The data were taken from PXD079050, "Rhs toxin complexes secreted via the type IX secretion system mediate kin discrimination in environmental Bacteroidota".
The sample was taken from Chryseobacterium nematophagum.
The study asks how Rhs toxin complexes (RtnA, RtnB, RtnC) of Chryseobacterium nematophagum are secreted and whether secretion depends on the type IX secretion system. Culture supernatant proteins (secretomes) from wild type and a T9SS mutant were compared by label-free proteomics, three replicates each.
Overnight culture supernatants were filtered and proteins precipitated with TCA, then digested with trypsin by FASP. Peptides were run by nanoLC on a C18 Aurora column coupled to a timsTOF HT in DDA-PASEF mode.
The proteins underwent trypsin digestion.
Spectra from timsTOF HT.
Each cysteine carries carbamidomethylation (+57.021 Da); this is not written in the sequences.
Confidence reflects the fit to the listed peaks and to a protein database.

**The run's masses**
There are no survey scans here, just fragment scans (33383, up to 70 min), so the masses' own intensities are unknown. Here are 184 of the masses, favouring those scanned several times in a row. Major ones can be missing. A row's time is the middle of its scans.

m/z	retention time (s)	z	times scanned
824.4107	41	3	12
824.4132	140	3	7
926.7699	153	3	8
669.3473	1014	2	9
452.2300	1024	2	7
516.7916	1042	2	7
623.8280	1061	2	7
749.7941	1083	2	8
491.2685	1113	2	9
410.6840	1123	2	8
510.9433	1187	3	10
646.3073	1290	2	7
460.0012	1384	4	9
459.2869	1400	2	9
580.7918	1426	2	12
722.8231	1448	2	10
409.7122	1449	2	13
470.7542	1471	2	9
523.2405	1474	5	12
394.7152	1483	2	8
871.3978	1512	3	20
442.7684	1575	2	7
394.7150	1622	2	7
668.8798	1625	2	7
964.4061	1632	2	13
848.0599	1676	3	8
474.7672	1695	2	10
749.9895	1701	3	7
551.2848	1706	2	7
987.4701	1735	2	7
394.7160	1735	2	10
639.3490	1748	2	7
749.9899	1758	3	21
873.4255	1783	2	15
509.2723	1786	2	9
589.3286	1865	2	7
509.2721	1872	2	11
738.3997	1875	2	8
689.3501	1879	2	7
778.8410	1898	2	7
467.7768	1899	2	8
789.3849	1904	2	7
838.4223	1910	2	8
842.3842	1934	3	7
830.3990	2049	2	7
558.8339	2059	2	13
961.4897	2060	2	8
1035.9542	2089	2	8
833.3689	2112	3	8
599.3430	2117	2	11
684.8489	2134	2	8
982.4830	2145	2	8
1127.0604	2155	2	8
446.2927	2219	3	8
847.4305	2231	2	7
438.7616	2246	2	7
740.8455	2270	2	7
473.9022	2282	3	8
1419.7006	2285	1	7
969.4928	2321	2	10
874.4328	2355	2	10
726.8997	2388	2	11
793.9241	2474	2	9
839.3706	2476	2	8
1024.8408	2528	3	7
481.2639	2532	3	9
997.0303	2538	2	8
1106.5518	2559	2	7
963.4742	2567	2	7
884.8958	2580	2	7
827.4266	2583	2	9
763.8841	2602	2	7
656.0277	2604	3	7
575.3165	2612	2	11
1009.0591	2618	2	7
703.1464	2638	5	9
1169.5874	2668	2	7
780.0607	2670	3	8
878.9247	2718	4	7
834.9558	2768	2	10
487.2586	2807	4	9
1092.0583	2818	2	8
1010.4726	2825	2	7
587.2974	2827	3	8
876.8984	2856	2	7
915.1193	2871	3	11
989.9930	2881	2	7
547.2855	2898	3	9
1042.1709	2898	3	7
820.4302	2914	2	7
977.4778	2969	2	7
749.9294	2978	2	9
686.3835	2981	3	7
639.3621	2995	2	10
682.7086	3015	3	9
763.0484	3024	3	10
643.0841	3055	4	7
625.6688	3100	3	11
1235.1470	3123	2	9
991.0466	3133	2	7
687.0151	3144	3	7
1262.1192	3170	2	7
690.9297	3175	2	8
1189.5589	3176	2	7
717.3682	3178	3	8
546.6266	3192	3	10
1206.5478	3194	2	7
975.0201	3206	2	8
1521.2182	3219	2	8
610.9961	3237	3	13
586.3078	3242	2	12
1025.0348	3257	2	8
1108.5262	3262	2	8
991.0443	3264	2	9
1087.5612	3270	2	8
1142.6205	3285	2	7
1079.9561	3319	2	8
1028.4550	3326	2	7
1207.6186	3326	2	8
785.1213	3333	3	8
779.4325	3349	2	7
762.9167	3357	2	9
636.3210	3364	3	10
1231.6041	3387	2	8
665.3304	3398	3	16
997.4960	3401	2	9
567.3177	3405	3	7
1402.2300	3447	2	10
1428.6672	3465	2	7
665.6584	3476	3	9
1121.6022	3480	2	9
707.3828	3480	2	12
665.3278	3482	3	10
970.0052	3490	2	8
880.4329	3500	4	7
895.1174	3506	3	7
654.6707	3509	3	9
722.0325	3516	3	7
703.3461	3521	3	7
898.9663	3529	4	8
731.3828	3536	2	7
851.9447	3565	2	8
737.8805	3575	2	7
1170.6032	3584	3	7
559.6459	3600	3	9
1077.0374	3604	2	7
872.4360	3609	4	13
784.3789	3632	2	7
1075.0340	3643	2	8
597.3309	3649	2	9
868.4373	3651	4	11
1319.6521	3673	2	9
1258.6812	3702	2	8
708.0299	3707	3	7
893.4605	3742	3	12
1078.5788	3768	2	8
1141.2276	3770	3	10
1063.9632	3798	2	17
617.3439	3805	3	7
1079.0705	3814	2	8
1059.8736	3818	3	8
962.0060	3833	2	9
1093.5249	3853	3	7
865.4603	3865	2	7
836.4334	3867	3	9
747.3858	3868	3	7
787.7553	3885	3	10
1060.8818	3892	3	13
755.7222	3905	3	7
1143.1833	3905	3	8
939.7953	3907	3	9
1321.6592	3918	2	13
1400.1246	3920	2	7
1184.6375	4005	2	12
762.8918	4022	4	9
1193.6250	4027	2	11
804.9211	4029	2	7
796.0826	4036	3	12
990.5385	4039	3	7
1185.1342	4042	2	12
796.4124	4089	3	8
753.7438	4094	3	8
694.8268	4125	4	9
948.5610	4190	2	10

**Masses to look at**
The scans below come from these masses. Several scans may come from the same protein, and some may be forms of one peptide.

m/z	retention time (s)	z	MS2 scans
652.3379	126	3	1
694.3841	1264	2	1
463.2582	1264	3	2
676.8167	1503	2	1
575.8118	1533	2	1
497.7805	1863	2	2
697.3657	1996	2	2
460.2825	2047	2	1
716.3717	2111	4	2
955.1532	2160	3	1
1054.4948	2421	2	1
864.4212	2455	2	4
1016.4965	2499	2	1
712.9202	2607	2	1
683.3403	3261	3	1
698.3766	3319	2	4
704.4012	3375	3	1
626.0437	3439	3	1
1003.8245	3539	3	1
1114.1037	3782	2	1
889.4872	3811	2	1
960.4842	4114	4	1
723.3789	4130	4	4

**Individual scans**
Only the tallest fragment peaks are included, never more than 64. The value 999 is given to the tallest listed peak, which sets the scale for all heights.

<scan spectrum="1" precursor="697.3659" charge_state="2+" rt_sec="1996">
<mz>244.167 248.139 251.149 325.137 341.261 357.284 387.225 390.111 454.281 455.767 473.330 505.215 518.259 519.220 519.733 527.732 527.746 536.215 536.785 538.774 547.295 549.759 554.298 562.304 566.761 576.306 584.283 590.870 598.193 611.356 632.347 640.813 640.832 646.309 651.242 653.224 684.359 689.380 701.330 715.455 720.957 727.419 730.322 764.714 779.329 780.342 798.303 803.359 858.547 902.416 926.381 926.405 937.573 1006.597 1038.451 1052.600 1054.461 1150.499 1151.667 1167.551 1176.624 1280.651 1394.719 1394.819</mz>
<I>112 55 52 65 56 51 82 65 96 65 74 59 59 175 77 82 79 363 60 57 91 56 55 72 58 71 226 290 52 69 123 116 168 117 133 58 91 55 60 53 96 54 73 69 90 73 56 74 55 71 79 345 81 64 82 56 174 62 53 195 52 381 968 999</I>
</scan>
Fragment matches: {"390.11": "internal DCN", "519.22": "y(8)-NH3++", "527.73": "y(8)++", "536.22": "y(4)", "584.28": "y(9)++", "640.81": "y(10)++", "651.24": "y(5)", "779.33": "y(6)", "926.41": "y(7)", "1054.46": "y(8)", "1150.50": "y(9)-NH3", "1167.55": "y(9)", "1280.65": "y(10)"}
Candidate peptides: {"LLLQFKDCNDK": "99%"}
From: Uncharacterized protein (D1632_04940, A0A3M7LCN5)

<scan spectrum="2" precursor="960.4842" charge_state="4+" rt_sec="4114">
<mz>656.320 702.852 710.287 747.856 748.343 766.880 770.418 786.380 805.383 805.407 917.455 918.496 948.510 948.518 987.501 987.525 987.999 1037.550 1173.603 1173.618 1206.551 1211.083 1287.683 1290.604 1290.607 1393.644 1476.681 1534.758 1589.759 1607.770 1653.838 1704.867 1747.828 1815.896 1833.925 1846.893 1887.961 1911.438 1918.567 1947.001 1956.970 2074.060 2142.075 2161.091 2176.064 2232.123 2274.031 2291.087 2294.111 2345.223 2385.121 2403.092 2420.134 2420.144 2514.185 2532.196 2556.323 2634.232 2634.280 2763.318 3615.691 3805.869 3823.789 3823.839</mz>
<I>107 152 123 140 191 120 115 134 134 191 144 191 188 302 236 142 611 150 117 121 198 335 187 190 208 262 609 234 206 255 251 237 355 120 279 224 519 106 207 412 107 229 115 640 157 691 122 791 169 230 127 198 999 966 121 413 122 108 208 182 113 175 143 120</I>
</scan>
Fragment matches: {"710.29": "b(6)", "747.86": "b(13)++", "770.42": "y(14)++", "988.00": "y(18)++", "1037.55": "y(19)++", "1287.68": "y(24)++", "1393.64": "b(12)", "1476.68": "b(13)-H2O", "1589.76": "b(14)-H2O", "1607.77": "b(14)", "1653.84": "y(15)", "1747.83": "b(16)-H2O", "1846.89": "b(34)++", "1887.96": "y(17)", "1956.97": "y(18)-H2O", "2074.06": "y(19)", "2161.09": "y(20)", "2232.12": "y(21)", "2345.22": "y(22)", "2556.32": "y(24)-H2O"}
Candidate peptides: {"DFNEGFKDALQQTLASVSFSNPIAMTHLAETAEKK": "90%"}
From: Uncharacterized protein (D1632_04940, A0A3M7LCN5)

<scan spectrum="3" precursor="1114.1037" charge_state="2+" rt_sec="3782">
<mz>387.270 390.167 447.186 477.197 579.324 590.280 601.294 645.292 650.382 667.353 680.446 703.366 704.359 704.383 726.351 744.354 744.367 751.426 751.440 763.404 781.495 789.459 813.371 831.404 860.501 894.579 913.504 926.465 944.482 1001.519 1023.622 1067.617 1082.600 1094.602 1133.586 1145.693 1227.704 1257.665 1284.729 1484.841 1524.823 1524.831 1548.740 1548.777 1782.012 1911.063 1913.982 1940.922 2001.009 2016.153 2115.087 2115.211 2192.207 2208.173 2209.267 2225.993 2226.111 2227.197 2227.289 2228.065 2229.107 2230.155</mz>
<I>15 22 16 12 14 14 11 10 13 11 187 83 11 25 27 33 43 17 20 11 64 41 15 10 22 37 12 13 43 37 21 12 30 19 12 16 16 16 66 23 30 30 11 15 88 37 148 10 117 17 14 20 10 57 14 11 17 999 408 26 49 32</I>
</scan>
Fragment matches: {"579.32": "y(5)", "703.37": "b(6)", "789.46": "y(7)", "860.50": "y(8)", "913.50": "b(8)", "1094.60": "y(10)", "1133.59": "b(10)", "1257.67": "y(11)", "1524.82": "y(14)", "1913.98": "y(17)", "2001.01": "y(18)"}
Candidate peptides: {"LISPYEPLGYSFAPLYIAGR": "90%"}
From: Radical SAM protein (D1632_17720, A0A3M7L7Y5)

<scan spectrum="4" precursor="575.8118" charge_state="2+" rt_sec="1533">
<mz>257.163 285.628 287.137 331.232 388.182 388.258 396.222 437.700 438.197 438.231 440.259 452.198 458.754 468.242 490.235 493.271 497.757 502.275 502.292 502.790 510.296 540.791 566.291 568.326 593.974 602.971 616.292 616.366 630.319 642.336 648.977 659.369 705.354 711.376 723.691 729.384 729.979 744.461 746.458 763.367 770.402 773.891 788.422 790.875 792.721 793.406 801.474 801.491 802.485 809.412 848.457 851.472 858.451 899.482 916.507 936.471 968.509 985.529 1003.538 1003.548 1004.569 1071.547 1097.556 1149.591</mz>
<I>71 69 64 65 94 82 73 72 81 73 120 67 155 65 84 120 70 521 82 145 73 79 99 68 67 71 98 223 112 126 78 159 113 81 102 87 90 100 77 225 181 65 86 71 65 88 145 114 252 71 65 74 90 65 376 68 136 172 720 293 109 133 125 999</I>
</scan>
Fragment matches: {"388.18": "internal SN(+0.98)GK", "388.26": "y(3)", "458.75": "y(8)++", "493.27": "y(9)-H2O++", "502.28": "y(9)++", "616.37": "y(5)", "630.32": "b(6)-H2O", "744.46": "y(6)", "763.37": "b(7)", "801.49": "y(7)", "858.45": "b(8)-H2O", "899.48": "y(8)-NH3", "916.51": "y(8)", "985.53": "y(9)-H2O", "1003.54": "y(9)"}
Candidate peptides: {"FSN(+0.98)GKIDLQK": "99%"}
From: Uncharacterized protein (D1632_04940, A0A3M7LCN5)

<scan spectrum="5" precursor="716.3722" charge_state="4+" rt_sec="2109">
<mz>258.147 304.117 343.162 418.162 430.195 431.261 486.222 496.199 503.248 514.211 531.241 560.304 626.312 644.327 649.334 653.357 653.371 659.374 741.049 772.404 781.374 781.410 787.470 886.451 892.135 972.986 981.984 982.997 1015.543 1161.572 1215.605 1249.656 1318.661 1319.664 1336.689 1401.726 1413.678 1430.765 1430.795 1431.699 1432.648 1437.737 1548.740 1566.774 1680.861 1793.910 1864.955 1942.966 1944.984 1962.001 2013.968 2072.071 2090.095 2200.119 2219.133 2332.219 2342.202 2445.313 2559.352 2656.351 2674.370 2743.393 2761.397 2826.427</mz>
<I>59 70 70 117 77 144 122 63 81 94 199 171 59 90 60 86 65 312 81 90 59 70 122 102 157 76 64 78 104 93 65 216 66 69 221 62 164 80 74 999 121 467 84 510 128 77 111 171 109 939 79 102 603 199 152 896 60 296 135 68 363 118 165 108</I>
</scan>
Fragment matches: {"258.15": "y(2)-NH3", "304.12": "b(3)", "343.16": "internal DNI", "418.16": "b(4)", "430.20": "internal SDNI", "431.26": "y(4)", "503.25": "a(5)", "514.21": "b(5)-NH3", "531.24": "b(5)", "560.30": "y(5)", "626.31": "b(6)-H2O", "644.33": "b(6)", "659.37": "y(6)", "787.47": "y(7)", "892.14": "y(24)+++", "972.99": "y(18)-NH3++", "1249.66": "y(11)", "1319.66": "y(12)-NH3", "1336.69": "y(12)", "1437.74": "y(13)", "1566.77": "y(14)", "1793.91": "y(16)", "1864.96": "y(17)", "1944.98": "y(18)-NH3", "1962.00": "y(18)", "2072.07": "y(19)-H2O", "2090.10": "y(19)", "2219.13": "y(20)", "2332.22": "y(21)", "2445.31": "y(22)", "2559.35": "y(23)", "2656.35": "y(24)-H2O", "2674.37": "y(24)", "2743.39": "y(25)-H2O", "2761.40": "y(25)"}
Candidate peptides: {"TSDNILEKPANIETSSFNNKVEGVQK": "99%"}
From: Uncharacterized protein (D1632_04940, A0A3M7LCN5)

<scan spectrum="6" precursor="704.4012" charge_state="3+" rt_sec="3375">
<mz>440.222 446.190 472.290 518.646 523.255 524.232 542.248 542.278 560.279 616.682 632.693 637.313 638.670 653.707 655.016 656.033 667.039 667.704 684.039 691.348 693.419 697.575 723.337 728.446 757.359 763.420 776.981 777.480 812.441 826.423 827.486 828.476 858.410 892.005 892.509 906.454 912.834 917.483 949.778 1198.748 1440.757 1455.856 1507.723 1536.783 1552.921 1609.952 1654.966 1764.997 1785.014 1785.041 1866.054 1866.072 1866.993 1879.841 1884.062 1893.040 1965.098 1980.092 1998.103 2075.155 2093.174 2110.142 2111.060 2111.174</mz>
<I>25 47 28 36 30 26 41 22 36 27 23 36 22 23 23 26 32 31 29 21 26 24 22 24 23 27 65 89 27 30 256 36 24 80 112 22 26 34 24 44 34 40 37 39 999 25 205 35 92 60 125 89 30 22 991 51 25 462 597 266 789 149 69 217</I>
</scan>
Fragment matches: {"446.19": "internal NTET", "542.25": "b(5)-NH3", "728.45": "y(13)++", "827.49": "y(15)++", "892.01": "y(16)++", "892.51": "y(16)++ M+1", "917.48": "b(17)-H2O++", "1198.75": "y(11)", "1455.86": "y(13)", "1536.78": "b(14)-H2O", "1552.92": "y(14)", "1765.00": "y(16)-H2O", "1866.05": "y(17)-H2O", "1884.06": "y(17)", "1965.10": "b(18)", "1980.09": "y(18)-H2O", "1998.10": "y(18)", "2111.17": "precursor"}
Candidate peptides: {"INTETPAWAVDRLSILALK": "90%"}
From: DUF4254 domain-containing protein (D1631_00950, A0A3M7TEH5)

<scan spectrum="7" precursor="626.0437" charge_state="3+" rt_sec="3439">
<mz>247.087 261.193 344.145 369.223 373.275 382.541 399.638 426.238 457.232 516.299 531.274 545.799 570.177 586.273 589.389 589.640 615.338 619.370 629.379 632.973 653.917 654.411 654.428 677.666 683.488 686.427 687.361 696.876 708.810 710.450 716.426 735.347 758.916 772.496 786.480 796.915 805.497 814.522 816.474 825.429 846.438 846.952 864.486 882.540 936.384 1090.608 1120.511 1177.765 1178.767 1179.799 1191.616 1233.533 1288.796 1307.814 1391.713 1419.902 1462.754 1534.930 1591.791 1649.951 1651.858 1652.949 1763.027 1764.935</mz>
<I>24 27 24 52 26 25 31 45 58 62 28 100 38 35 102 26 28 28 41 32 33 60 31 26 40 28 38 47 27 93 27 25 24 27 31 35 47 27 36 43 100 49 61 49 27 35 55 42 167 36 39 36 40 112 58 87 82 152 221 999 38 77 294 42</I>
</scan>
Fragment matches: {"344.15": "internal IDD", "373.28": "y(3)", "457.23": "b(4)", "589.39": "y(10)++", "653.92": "y(11)++", "710.45": "y(12)++", "816.47": "y(14)-H2O++", "1177.77": "y(10)", "1288.80": "y(11)-H2O", "1419.90": "y(12)", "1534.93": "y(13)", "1649.95": "y(14)", "1763.03": "y(15)"}
Candidate peptides: {"IIDDLEPELRLPVLIK": "90%"}
From: GNAT family N-acetyltransferase (D1632_07520, A0A3M7LB90)

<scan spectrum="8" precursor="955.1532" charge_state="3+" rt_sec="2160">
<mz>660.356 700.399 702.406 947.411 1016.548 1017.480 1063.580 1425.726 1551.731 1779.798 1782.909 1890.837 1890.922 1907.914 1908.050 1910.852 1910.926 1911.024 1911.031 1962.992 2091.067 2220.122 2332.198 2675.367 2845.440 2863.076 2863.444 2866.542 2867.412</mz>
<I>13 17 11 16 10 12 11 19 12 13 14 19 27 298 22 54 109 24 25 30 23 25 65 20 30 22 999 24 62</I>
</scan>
Compared with scan 5, this peptide measures about 0.98 Da heavier. Moved by the same mass: scan 5's y(6) to 660.36, y(18) to 1962.99, y(19) to 2091.07, y(20) to 2220.12, y(24) to 2675.37.
Fragment matches: {"660.36": "y(6)", "1016.55": "y(9)", "1425.73": "b(13)", "1962.99": "y(18)", "2091.07": "y(19)", "2220.12": "y(20)", "2675.37": "y(24)", "2863.44": "precursor"}
Candidate peptides: {"TSDNILEKPANIETSSFNNKVEGVQ(+0.98)K": "75%"}
From: Uncharacterized protein (D1632_04940, A0A3M7LCN5), if the peptide is right

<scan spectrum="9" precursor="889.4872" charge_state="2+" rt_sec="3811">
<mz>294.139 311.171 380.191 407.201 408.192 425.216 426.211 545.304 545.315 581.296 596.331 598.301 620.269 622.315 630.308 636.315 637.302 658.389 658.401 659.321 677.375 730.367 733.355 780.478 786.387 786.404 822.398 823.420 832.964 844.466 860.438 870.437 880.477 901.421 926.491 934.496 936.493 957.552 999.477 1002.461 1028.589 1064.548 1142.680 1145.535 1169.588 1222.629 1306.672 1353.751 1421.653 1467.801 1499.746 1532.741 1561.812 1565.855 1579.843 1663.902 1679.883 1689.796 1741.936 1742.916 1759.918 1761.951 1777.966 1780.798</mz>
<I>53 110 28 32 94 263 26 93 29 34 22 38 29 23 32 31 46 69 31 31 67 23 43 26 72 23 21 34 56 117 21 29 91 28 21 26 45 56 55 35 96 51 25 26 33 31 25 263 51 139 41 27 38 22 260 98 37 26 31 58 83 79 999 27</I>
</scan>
Fragment matches: {"311.17": "b(3)", "407.20": "b(4)-H2O", "408.19": "b(4)-NH3", "425.22": "b(4)", "545.30": "y(5)", "620.27": "b(6)-NH3", "658.39": "y(6)", "677.38": "y(12)++", "733.36": "b(7)-NH3", "844.47": "y(7)", "880.48": "precursor-H2O++", "934.50": "b(9)", "957.55": "y(8)", "1028.59": "y(9)", "1353.75": "y(12)", "1467.80": "y(13)", "1663.90": "y(15)", "1777.97": "precursor"}
Candidate peptides: {"NPVNPDLALWIGALER": "99%"}
From: chorismate mutase (D1631_09965, A0A3M7TJS4)

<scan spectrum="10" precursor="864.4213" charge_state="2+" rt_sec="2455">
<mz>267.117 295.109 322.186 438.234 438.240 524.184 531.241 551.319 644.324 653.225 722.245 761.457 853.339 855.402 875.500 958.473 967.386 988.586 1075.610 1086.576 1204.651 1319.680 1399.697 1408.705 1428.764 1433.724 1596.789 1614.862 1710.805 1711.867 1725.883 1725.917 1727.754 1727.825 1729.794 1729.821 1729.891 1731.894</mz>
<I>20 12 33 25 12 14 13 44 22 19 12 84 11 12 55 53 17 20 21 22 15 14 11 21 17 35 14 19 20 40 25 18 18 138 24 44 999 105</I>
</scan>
Fragment matches: {"267.12": "a(2)", "295.11": "b(2)", "438.23": "y(3)", "524.18": "b(4)", "551.32": "y(4)", "653.23": "b(5)", "722.25": "b(6)-H2O", "761.46": "y(6)", "853.34": "b(7)", "855.40": "precursor-H2O++", "875.50": "y(7)", "967.39": "b(8)", "988.59": "y(8)", "1075.61": "y(9)", "1204.65": "y(10)", "1319.68": "y(11)", "1433.72": "y(12)", "1596.79": "y(13)", "1727.83": "precursor"}
Candidate peptides: {"MYNDESLNPILYQK": "99%"}
From: DUF4254 domain-containing protein (D1631_00950, A0A3M7TEH5)

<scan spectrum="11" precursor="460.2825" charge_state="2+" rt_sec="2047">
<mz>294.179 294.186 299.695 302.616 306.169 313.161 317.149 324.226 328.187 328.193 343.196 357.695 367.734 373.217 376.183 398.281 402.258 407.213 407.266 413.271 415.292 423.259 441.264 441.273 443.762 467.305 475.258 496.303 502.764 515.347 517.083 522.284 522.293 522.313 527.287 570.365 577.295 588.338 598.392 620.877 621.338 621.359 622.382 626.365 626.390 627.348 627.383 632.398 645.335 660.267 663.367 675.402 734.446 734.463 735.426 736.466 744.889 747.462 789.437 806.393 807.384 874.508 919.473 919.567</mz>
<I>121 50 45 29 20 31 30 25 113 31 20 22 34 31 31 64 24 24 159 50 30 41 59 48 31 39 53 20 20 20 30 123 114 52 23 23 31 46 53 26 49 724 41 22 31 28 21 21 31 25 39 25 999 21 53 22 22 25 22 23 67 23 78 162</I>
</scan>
Fragment matches: {"294.18": "y(2)", "328.19": "internal VLD", "398.28": "b(4)", "423.26": "y(7)-NH3++", "441.27": "internal IVLD", "475.26": "internal VLDF", "522.29": "y(4)", "598.39": "a(6)", "621.36": "y(5)", "626.39": "b(6)", "734.45": "y(6)", "919.57": "precursor"}
Candidate peptides: {"GKIVLDFK": "85%"}
From: ParB/RepB/Spo0J family partition protein (D1632_14630, A0A3M7L7T8)

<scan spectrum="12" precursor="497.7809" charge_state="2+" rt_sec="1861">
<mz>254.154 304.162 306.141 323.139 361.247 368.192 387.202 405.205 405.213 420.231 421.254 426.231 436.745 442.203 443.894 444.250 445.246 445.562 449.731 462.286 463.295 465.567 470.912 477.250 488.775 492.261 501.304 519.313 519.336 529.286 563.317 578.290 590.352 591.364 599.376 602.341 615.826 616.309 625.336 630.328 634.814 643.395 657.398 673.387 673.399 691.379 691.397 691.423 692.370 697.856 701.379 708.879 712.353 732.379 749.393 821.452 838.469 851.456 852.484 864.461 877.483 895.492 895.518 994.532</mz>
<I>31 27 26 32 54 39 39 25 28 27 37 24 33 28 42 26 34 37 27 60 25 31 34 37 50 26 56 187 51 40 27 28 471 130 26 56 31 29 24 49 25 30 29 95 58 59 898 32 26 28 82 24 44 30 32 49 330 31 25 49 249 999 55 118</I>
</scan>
Fragment matches: {"304.16": "b(3)", "361.25": "y(3)", "387.20": "b(4)-H2O", "405.21": "b(4)", "462.29": "y(4)", "488.78": "precursor-H2O++", "501.30": "y(5)-H2O", "519.31": "y(5)", "590.35": "y(6)", "616.31": "b(7)-H2O", "673.39": "y(7)-H2O", "691.40": "y(7)", "821.45": "y(8)-NH3", "838.47": "y(8)", "877.48": "y(9)-H2O", "895.49": "y(9)"}
Candidate peptides: {"VGFTAGTLTK": "99%"}
From: Uncharacterized protein (D1631_16505, A0A3M7TJF5)

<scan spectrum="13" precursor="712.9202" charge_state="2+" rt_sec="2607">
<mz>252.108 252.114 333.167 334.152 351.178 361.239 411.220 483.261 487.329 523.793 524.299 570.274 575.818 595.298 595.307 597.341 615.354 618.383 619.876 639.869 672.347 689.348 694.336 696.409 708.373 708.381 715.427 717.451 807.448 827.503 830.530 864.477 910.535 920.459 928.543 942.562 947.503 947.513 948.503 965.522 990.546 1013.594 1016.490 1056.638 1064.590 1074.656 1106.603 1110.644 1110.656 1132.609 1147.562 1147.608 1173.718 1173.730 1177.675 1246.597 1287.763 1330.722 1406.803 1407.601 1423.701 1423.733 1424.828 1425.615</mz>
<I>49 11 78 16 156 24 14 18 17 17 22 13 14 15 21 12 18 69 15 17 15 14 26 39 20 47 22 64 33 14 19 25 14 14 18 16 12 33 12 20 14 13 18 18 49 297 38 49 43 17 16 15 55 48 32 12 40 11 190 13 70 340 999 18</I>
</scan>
Fragment matches: {"252.11": "b(2)", "333.17": "b(3)-H2O", "334.15": "b(3)-NH3", "351.18": "b(3)", "361.24": "y(3)", "483.26": "b(9)++", "523.79": "b(10)-H2O++", "524.30": "b(10)-H2O++ M+1", "595.30": "b(5)", "615.35": "internal PFIVGT", "618.38": "y(6)", "639.87": "b(12)++", "708.38": "b(6)", "717.45": "y(7)", "807.45": "b(7)", "830.53": "y(8)", "864.48": "b(8)", "947.51": "b(9)-H2O", "948.50": "b(9)-NH3", "965.52": "b(9)", "1056.64": "y(10)-H2O", "1064.59": "b(10)", "1074.66": "y(10)", "1173.72": "y(11)", "1177.68": "b(11)", "1287.76": "y(12)", "1424.83": "precursor"}
Candidate peptides: {"HNVPFIVGTVLTK": "99%"}
From: Radical SAM protein (D1632_17720, A0A3M7L7Y5)

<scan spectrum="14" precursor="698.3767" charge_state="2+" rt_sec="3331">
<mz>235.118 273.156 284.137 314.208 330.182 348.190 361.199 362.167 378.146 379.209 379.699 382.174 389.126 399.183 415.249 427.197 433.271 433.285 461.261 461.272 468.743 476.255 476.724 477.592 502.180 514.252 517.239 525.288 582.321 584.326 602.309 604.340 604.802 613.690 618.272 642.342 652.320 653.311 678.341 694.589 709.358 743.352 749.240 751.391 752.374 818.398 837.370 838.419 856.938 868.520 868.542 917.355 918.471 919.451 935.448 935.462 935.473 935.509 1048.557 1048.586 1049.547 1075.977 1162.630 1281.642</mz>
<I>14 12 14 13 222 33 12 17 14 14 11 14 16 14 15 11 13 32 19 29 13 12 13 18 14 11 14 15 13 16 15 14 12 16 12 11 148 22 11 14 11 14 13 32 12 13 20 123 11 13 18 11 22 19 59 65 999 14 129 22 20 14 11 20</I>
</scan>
Fragment matches: {"314.21": "internal SII", "330.18": "b(3)-H2O", "348.19": "b(3)", "361.20": "y(2)", "461.27": "b(4)", "652.32": "y(5)", "751.39": "y(6)", "838.42": "y(7)", "935.47": "y(8)", "1048.56": "y(9)"}
Candidate peptides: {"FSIIPSVGYAWR": "99%"}
From: Uncharacterized protein (D1631_16505, A0A3M7TJF5)

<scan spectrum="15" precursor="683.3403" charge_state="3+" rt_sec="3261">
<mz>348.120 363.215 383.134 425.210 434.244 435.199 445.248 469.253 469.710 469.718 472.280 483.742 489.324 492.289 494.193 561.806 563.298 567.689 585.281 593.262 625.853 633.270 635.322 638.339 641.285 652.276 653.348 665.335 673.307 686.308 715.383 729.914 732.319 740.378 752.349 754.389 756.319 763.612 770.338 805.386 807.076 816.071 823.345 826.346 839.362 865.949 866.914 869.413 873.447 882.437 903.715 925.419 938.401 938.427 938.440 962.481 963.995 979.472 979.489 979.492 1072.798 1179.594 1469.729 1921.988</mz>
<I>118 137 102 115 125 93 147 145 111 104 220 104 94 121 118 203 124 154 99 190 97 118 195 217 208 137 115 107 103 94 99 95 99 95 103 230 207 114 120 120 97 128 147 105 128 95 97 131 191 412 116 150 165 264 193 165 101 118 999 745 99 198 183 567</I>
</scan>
Fragment matches: {"492.29": "y(4)", "494.19": "internal SDYQ", "593.26": "b(5)", "638.34": "y(11)-NH3++", "756.32": "b(6)", "869.41": "b(7)", "882.44": "y(7)", "938.43": "b(8)-H2O", "979.49": "y(8)", "1179.59": "y(10)"}
Candidate peptides: {"VSDYQYISIPENFPTFK": "90%"}
From: Uncharacterized protein (D1632_04940, A0A3M7LCN5)

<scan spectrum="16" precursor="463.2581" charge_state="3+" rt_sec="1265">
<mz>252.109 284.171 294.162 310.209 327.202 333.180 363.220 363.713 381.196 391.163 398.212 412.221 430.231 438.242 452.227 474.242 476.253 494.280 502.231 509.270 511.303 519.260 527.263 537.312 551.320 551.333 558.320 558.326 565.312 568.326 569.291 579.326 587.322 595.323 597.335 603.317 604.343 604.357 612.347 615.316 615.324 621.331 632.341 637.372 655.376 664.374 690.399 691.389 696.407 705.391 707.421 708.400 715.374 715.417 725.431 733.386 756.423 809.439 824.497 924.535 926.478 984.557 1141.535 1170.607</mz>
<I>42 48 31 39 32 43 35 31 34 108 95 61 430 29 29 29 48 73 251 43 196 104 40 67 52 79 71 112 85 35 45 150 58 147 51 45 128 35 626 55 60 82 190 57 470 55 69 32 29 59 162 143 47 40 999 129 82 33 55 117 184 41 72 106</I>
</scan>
Fragment matches: {"327.20": "internal TPK", "333.18": "y(3)", "391.16": "internal FEN", "412.22": "y(4)-H2O", "430.23": "y(4)", "502.23": "b(4)-NH3", "509.27": "internal PKPDA", "519.26": "b(4)", "558.33": "y(5)", "604.34": "a(5)", "615.32": "b(5)-NH3", "621.33": "b(11)++", "632.34": "b(5)", "637.37": "y(6)-H2O", "655.38": "y(6)", "705.39": "a(6)", "715.37": "b(6)-H2O", "733.39": "b(6)", "756.42": "y(7)", "1170.61": "b(10)"}
Candidate peptides: {"KFENITPKPDAK": "99%"}
From: DUF4254 domain-containing protein (D1631_00950, A0A3M7TEH5)
Likely co-fragmented peptide: TVITINHK, 2+, precursor 463.28. Ions: y(2) 284.17, y(3) 398.21, y(4) 511.30, y(5) 612.35, y(6) 725.43, y(7) 824.50

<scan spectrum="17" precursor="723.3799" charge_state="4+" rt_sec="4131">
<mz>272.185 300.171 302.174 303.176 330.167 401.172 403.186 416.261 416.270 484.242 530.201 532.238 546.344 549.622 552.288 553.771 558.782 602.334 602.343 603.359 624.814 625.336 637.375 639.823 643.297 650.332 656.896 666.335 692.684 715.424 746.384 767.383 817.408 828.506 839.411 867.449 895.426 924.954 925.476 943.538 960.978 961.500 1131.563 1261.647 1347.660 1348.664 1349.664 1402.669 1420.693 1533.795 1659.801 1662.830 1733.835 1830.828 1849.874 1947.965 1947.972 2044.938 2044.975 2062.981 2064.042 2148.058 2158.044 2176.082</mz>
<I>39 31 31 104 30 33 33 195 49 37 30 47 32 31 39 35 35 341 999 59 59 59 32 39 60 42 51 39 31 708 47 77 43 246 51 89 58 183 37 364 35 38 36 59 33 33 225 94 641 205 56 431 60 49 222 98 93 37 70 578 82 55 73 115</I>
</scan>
Fragment matches: {"300.17": "internal LW", "303.18": "y(3)", "330.17": "internal TEV", "403.19": "b(4)", "416.26": "y(4)", "484.24": "b(5)-H2O", "602.34": "y(5)", "639.82": "b(12)++", "666.34": "b(13)-H2O++", "715.42": "y(6)", "767.38": "b(15)++", "828.51": "y(7)", "867.45": "b(17)++", "895.43": "b(9)", "924.95": "b(18)++", "943.54": "y(8)", "1131.56": "b(11)", "1349.66": "b(13)", "1402.67": "b(14)-H2O", "1420.69": "b(14)", "1533.80": "b(15)", "1662.83": "b(16)", "1733.84": "b(17)", "1947.97": "b(19)", "2044.98": "b(20)-H2O", "2062.98": "b(20)", "2158.04": "b(21)-H2O", "2176.08": "b(21)"}
Candidate peptides: {"TATEVANAHHVFAALEADVDILWIGAR": "99%"}
From: chorismate mutase (D1631_09965, A0A3M7TJS4)

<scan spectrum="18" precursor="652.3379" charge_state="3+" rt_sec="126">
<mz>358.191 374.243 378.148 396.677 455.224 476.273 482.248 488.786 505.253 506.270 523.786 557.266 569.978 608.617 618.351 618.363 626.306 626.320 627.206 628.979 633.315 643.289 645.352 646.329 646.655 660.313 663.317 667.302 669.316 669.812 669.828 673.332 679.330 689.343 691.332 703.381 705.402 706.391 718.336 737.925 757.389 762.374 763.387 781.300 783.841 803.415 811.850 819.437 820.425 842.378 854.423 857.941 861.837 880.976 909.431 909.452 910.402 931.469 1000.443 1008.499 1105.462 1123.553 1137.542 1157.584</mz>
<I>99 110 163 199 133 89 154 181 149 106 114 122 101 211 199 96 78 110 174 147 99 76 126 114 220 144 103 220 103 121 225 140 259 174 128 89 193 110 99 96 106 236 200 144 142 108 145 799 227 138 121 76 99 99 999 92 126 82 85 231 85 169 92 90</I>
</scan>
Fragment matches: {"374.24": "y(3)", "455.22": "b(8)++", "523.79": "y(9)++", "618.36": "y(5)", "646.33": "precursor-H2O+++", "646.66": "precursor-NH3+++", "660.31": "b(12)-H2O++", "667.30": "b(6)", "669.32": "b(12)++", "669.81": "b(12)++ M+1", "705.40": "y(6)", "762.37": "b(7)-H2O", "819.44": "y(7)", "909.43": "b(8)", "1008.50": "b(9)", "1157.58": "y(10)-H2O"}
Candidate peptides: {"AIHEESIEVQNSIMINK": "90%"}
From: chorismate mutase (D1631_09965, A0A3M7TJS4)

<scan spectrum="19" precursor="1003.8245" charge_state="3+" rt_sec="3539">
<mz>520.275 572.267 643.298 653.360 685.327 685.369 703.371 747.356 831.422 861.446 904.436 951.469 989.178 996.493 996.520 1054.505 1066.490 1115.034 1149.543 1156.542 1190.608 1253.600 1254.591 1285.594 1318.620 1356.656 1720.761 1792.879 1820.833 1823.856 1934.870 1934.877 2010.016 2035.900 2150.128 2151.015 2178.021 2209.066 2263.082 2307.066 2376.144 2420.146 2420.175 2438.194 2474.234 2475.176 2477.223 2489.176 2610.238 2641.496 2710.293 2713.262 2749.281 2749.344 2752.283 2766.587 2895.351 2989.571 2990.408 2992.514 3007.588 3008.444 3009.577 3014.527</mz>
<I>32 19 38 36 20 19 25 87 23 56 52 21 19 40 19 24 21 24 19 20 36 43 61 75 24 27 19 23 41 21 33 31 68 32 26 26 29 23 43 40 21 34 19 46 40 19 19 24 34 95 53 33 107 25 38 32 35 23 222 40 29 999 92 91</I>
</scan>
Fragment matches: {"520.28": "y(4)", "685.37": "b(6)-H2O", "703.37": "b(6)", "861.45": "y(7)", "1066.49": "b(18)-NH3++", "1190.61": "y(10)", "1285.59": "b(22)-NH3++", "1720.76": "b(14)", "1934.87": "b(16)", "2035.90": "b(17)", "2178.02": "y(18)", "2307.07": "y(19)", "2376.14": "b(20)", "2420.15": "y(20)", "2489.18": "y(21)-H2O", "2749.28": "y(23)"}
Candidate peptides: {"IFNQSIEDYHMLDNVDTLINNPFEK": "90%"}
From: DUF4254 domain-containing protein (D1631_00950, A0A3M7TEH5)

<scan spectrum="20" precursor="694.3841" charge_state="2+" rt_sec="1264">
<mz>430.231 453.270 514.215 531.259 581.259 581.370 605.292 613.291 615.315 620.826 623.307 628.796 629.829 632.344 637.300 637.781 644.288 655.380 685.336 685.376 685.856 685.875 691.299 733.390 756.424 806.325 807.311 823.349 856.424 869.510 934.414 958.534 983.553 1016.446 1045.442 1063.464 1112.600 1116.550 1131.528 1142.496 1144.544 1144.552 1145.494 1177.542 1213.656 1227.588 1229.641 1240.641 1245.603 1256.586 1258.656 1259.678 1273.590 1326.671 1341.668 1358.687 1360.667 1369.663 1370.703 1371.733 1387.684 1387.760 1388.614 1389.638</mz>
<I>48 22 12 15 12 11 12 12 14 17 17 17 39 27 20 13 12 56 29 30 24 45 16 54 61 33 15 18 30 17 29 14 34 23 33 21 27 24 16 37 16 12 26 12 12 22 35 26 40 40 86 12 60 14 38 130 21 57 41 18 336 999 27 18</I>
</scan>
Same neutral mass as scan 16, at another charge and at about the same time. The peaks in common include scan 16's b(5), b(6), y(4), y(6) and y(7).
Fragment matches: {"430.23": "y(4)", "615.32": "b(5)-NH3", "632.34": "b(5)", "655.38": "y(6)", "685.38": "precursor-H2O++", "685.88": "precursor-NH3++", "733.39": "b(6)", "756.42": "y(7)", "869.51": "y(8)", "958.53": "b(8)", "983.55": "y(9)", "1112.60": "y(10)", "1259.68": "y(11)", "1387.76": "precursor"}
Candidate peptides: {"KFENITPKPDAK": "90%"}
From: DUF4254 domain-containing protein (D1631_00950, A0A3M7TEH5)

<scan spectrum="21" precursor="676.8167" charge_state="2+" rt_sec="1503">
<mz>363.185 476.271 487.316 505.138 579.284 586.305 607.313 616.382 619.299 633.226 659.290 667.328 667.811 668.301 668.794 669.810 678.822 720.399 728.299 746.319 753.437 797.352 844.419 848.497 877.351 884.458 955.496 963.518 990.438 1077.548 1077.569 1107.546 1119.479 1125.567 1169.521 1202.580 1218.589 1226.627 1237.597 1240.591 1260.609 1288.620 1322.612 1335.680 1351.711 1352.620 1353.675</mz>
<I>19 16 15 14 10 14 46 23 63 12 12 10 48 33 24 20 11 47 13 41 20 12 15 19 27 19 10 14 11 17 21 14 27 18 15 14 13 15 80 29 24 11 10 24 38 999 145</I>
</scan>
Fragment matches: {"363.19": "y(3)", "476.27": "y(4)", "505.14": "b(4)", "607.31": "y(5)", "619.30": "y(10)++", "633.23": "b(5)", "667.81": "precursor-H2O++", "668.30": "precursor-NH3++", "720.40": "y(6)", "728.30": "b(6)-H2O", "746.32": "b(6)", "848.50": "y(7)", "877.35": "b(7)", "963.52": "y(8)", "990.44": "b(8)", "1077.57": "y(9)", "1119.48": "b(9)", "1237.60": "y(10)", "1352.62": "precursor"}
Candidate peptides: {"DCNDKIMLESK": "99%"}
From: Uncharacterized protein (D1632_04940, A0A3M7LCN5)

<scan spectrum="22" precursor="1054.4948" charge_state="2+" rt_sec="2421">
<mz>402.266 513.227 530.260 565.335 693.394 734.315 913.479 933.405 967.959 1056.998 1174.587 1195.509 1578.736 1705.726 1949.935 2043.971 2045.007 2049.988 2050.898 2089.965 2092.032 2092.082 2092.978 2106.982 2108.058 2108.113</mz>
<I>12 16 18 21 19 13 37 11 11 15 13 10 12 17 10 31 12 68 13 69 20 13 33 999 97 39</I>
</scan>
Fragment matches: {"402.27": "y(4)", "513.23": "b(6)-NH3", "530.26": "b(6)", "565.34": "y(5)", "693.39": "y(6)", "734.32": "b(8)", "913.48": "y(8)", "1174.59": "y(10)", "1195.51": "b(12)", "1578.74": "y(14)", "1949.94": "y(18)"}
Candidate peptides: {"GTGSNLGM(+15.99)EANFGYQYALAK": "90%"}
From: Uncharacterized protein (D1631_16505, A0A3M7TJF5)

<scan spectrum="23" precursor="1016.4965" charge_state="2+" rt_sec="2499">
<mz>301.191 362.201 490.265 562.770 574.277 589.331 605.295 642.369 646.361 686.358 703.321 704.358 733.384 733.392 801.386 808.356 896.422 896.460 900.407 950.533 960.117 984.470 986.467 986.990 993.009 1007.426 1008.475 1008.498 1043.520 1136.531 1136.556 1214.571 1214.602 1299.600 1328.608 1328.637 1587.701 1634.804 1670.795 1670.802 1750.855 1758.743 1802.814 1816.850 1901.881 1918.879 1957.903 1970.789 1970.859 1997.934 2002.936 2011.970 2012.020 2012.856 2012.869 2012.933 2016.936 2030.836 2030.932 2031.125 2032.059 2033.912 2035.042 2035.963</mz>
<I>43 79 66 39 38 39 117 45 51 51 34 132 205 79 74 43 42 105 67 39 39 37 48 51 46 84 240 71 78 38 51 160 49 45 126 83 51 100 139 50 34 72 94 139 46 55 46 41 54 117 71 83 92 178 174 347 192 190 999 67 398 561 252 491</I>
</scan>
Fragment matches: {"362.20": "b(3)", "490.27": "b(4)", "589.33": "y(5)", "605.30": "b(5)", "646.36": "y(6)", "686.36": "b(6)-H2O", "704.36": "b(6)", "733.38": "y(7)", "801.39": "b(7)-NH3", "896.46": "y(8)", "900.41": "y(16)-H2O++", "1043.52": "y(9)", "1136.53": "b(10)", "1214.57": "y(11)", "1299.60": "b(11)", "1328.64": "y(12)", "1670.80": "b(15)", "1901.88": "y(17)-NH3", "1918.88": "y(17)"}
Candidate peptides: {"ITFQDVNGNFYSGNINTK": "99%"}
From: Uncharacterized protein (D1631_16505, A0A3M7TJF5)

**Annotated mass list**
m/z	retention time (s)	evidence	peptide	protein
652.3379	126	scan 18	AIHEESIEVQNSIMINK	chorismate mutase (A0A3M7TJS4)
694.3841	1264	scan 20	KFENITPKPDAK	DUF4254 domain-containing protein (A0A3M7TEH5)
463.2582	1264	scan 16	KFENITPKPDAK	DUF4254 domain-containing protein (A0A3M7TEH5)
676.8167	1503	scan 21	DCNDKIMLESK	Uncharacterized protein (A0A3M7LCN5)
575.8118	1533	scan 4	FSN(+0.98)GKIDLQK	Uncharacterized protein (A0A3M7LCN5)
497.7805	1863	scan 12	VGFTAGTLTK	Uncharacterized protein (A0A3M7TJF5)
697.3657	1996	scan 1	LLLQFKDCNDK	Uncharacterized protein (A0A3M7LCN5)
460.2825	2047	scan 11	GKIVLDFK	ParB/RepB/Spo0J family partition protein (A0A3M7L7T8)
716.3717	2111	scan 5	TSDNILEKPANIETSSFNNKVEGVQK	Uncharacterized protein (A0A3M7LCN5)
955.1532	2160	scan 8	TSDNILEKPANIETSSFNNKVEGVQ(+0.98)K (uncertain)	Uncharacterized protein (A0A3M7LCN5), if the peptide is right
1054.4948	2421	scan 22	GTGSNLGM(+15.99)EANFGYQYALAK	Uncharacterized protein (A0A3M7TJF5)
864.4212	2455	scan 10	MYNDESLNPILYQK	DUF4254 domain-containing protein (A0A3M7TEH5)
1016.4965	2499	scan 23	ITFQDVNGNFYSGNINTK	Uncharacterized protein (A0A3M7TJF5)
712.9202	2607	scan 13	HNVPFIVGTVLTK	Radical SAM protein (A0A3M7L7Y5)
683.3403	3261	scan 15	VSDYQYISIPENFPTFK	Uncharacterized protein (A0A3M7LCN5)
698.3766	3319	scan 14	FSIIPSVGYAWR	Uncharacterized protein (A0A3M7TJF5)
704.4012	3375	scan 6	INTETPAWAVDRLSILALK	DUF4254 domain-containing protein (A0A3M7TEH5)
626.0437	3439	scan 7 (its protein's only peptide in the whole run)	IIDDLEPELRLPVLIK	GNAT family N-acetyltransferase (A0A3M7LB90) (rests on one peptide)
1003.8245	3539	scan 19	IFNQSIEDYHMLDNVDTLINNPFEK	DUF4254 domain-containing protein (A0A3M7TEH5)
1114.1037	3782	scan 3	LISPYEPLGYSFAPLYIAGR	Radical SAM protein (A0A3M7L7Y5)
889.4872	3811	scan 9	NPVNPDLALWIGALER	chorismate mutase (A0A3M7TJS4)
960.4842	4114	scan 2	DFNEGFKDALQQTLASVSFSNPIAMTHLAETAEKK	Uncharacterized protein (A0A3M7LCN5)
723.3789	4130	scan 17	TATEVANAHHVFAALEADVDILWIGAR	chorismate mutase (A0A3M7TJS4)

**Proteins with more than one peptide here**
- Scans 1, 2, 4, 5, 15 and 21: 6 peptides of Uncharacterized protein (D1632_04940, A0A3M7LCN5). These scans cover residues 21-37, 92-108 and 115-185 of its 254 residues. Scan 8 may belong here too.
- Scans 3 and 13: 2 peptides of Radical SAM protein (D1632_17720, A0A3M7L7Y5). These scans cover residues 255-267 and 279-298 of its 433 residues.
- Scans 6, 10, 16, 19 and 20: 4 peptides of DUF4254 domain-containing protein (D1631_00950, A0A3M7TEH5). These scans cover residues 10-34, 96-126 and 187-200 of its 204 residues.
- Scans 9, 17 and 18: 3 peptides of chorismate mutase (D1631_09965, A0A3M7TJS4). These scans cover residues 85-111, 137-152 and 343-359 of its 359 residues.
- Scans 12, 14, 22 and 23: 4 peptides of Uncharacterized protein (D1631_16505, A0A3M7TJF5). These scans cover residues 23-34, 88-105, 148-167 and 175-184 of its 215 residues.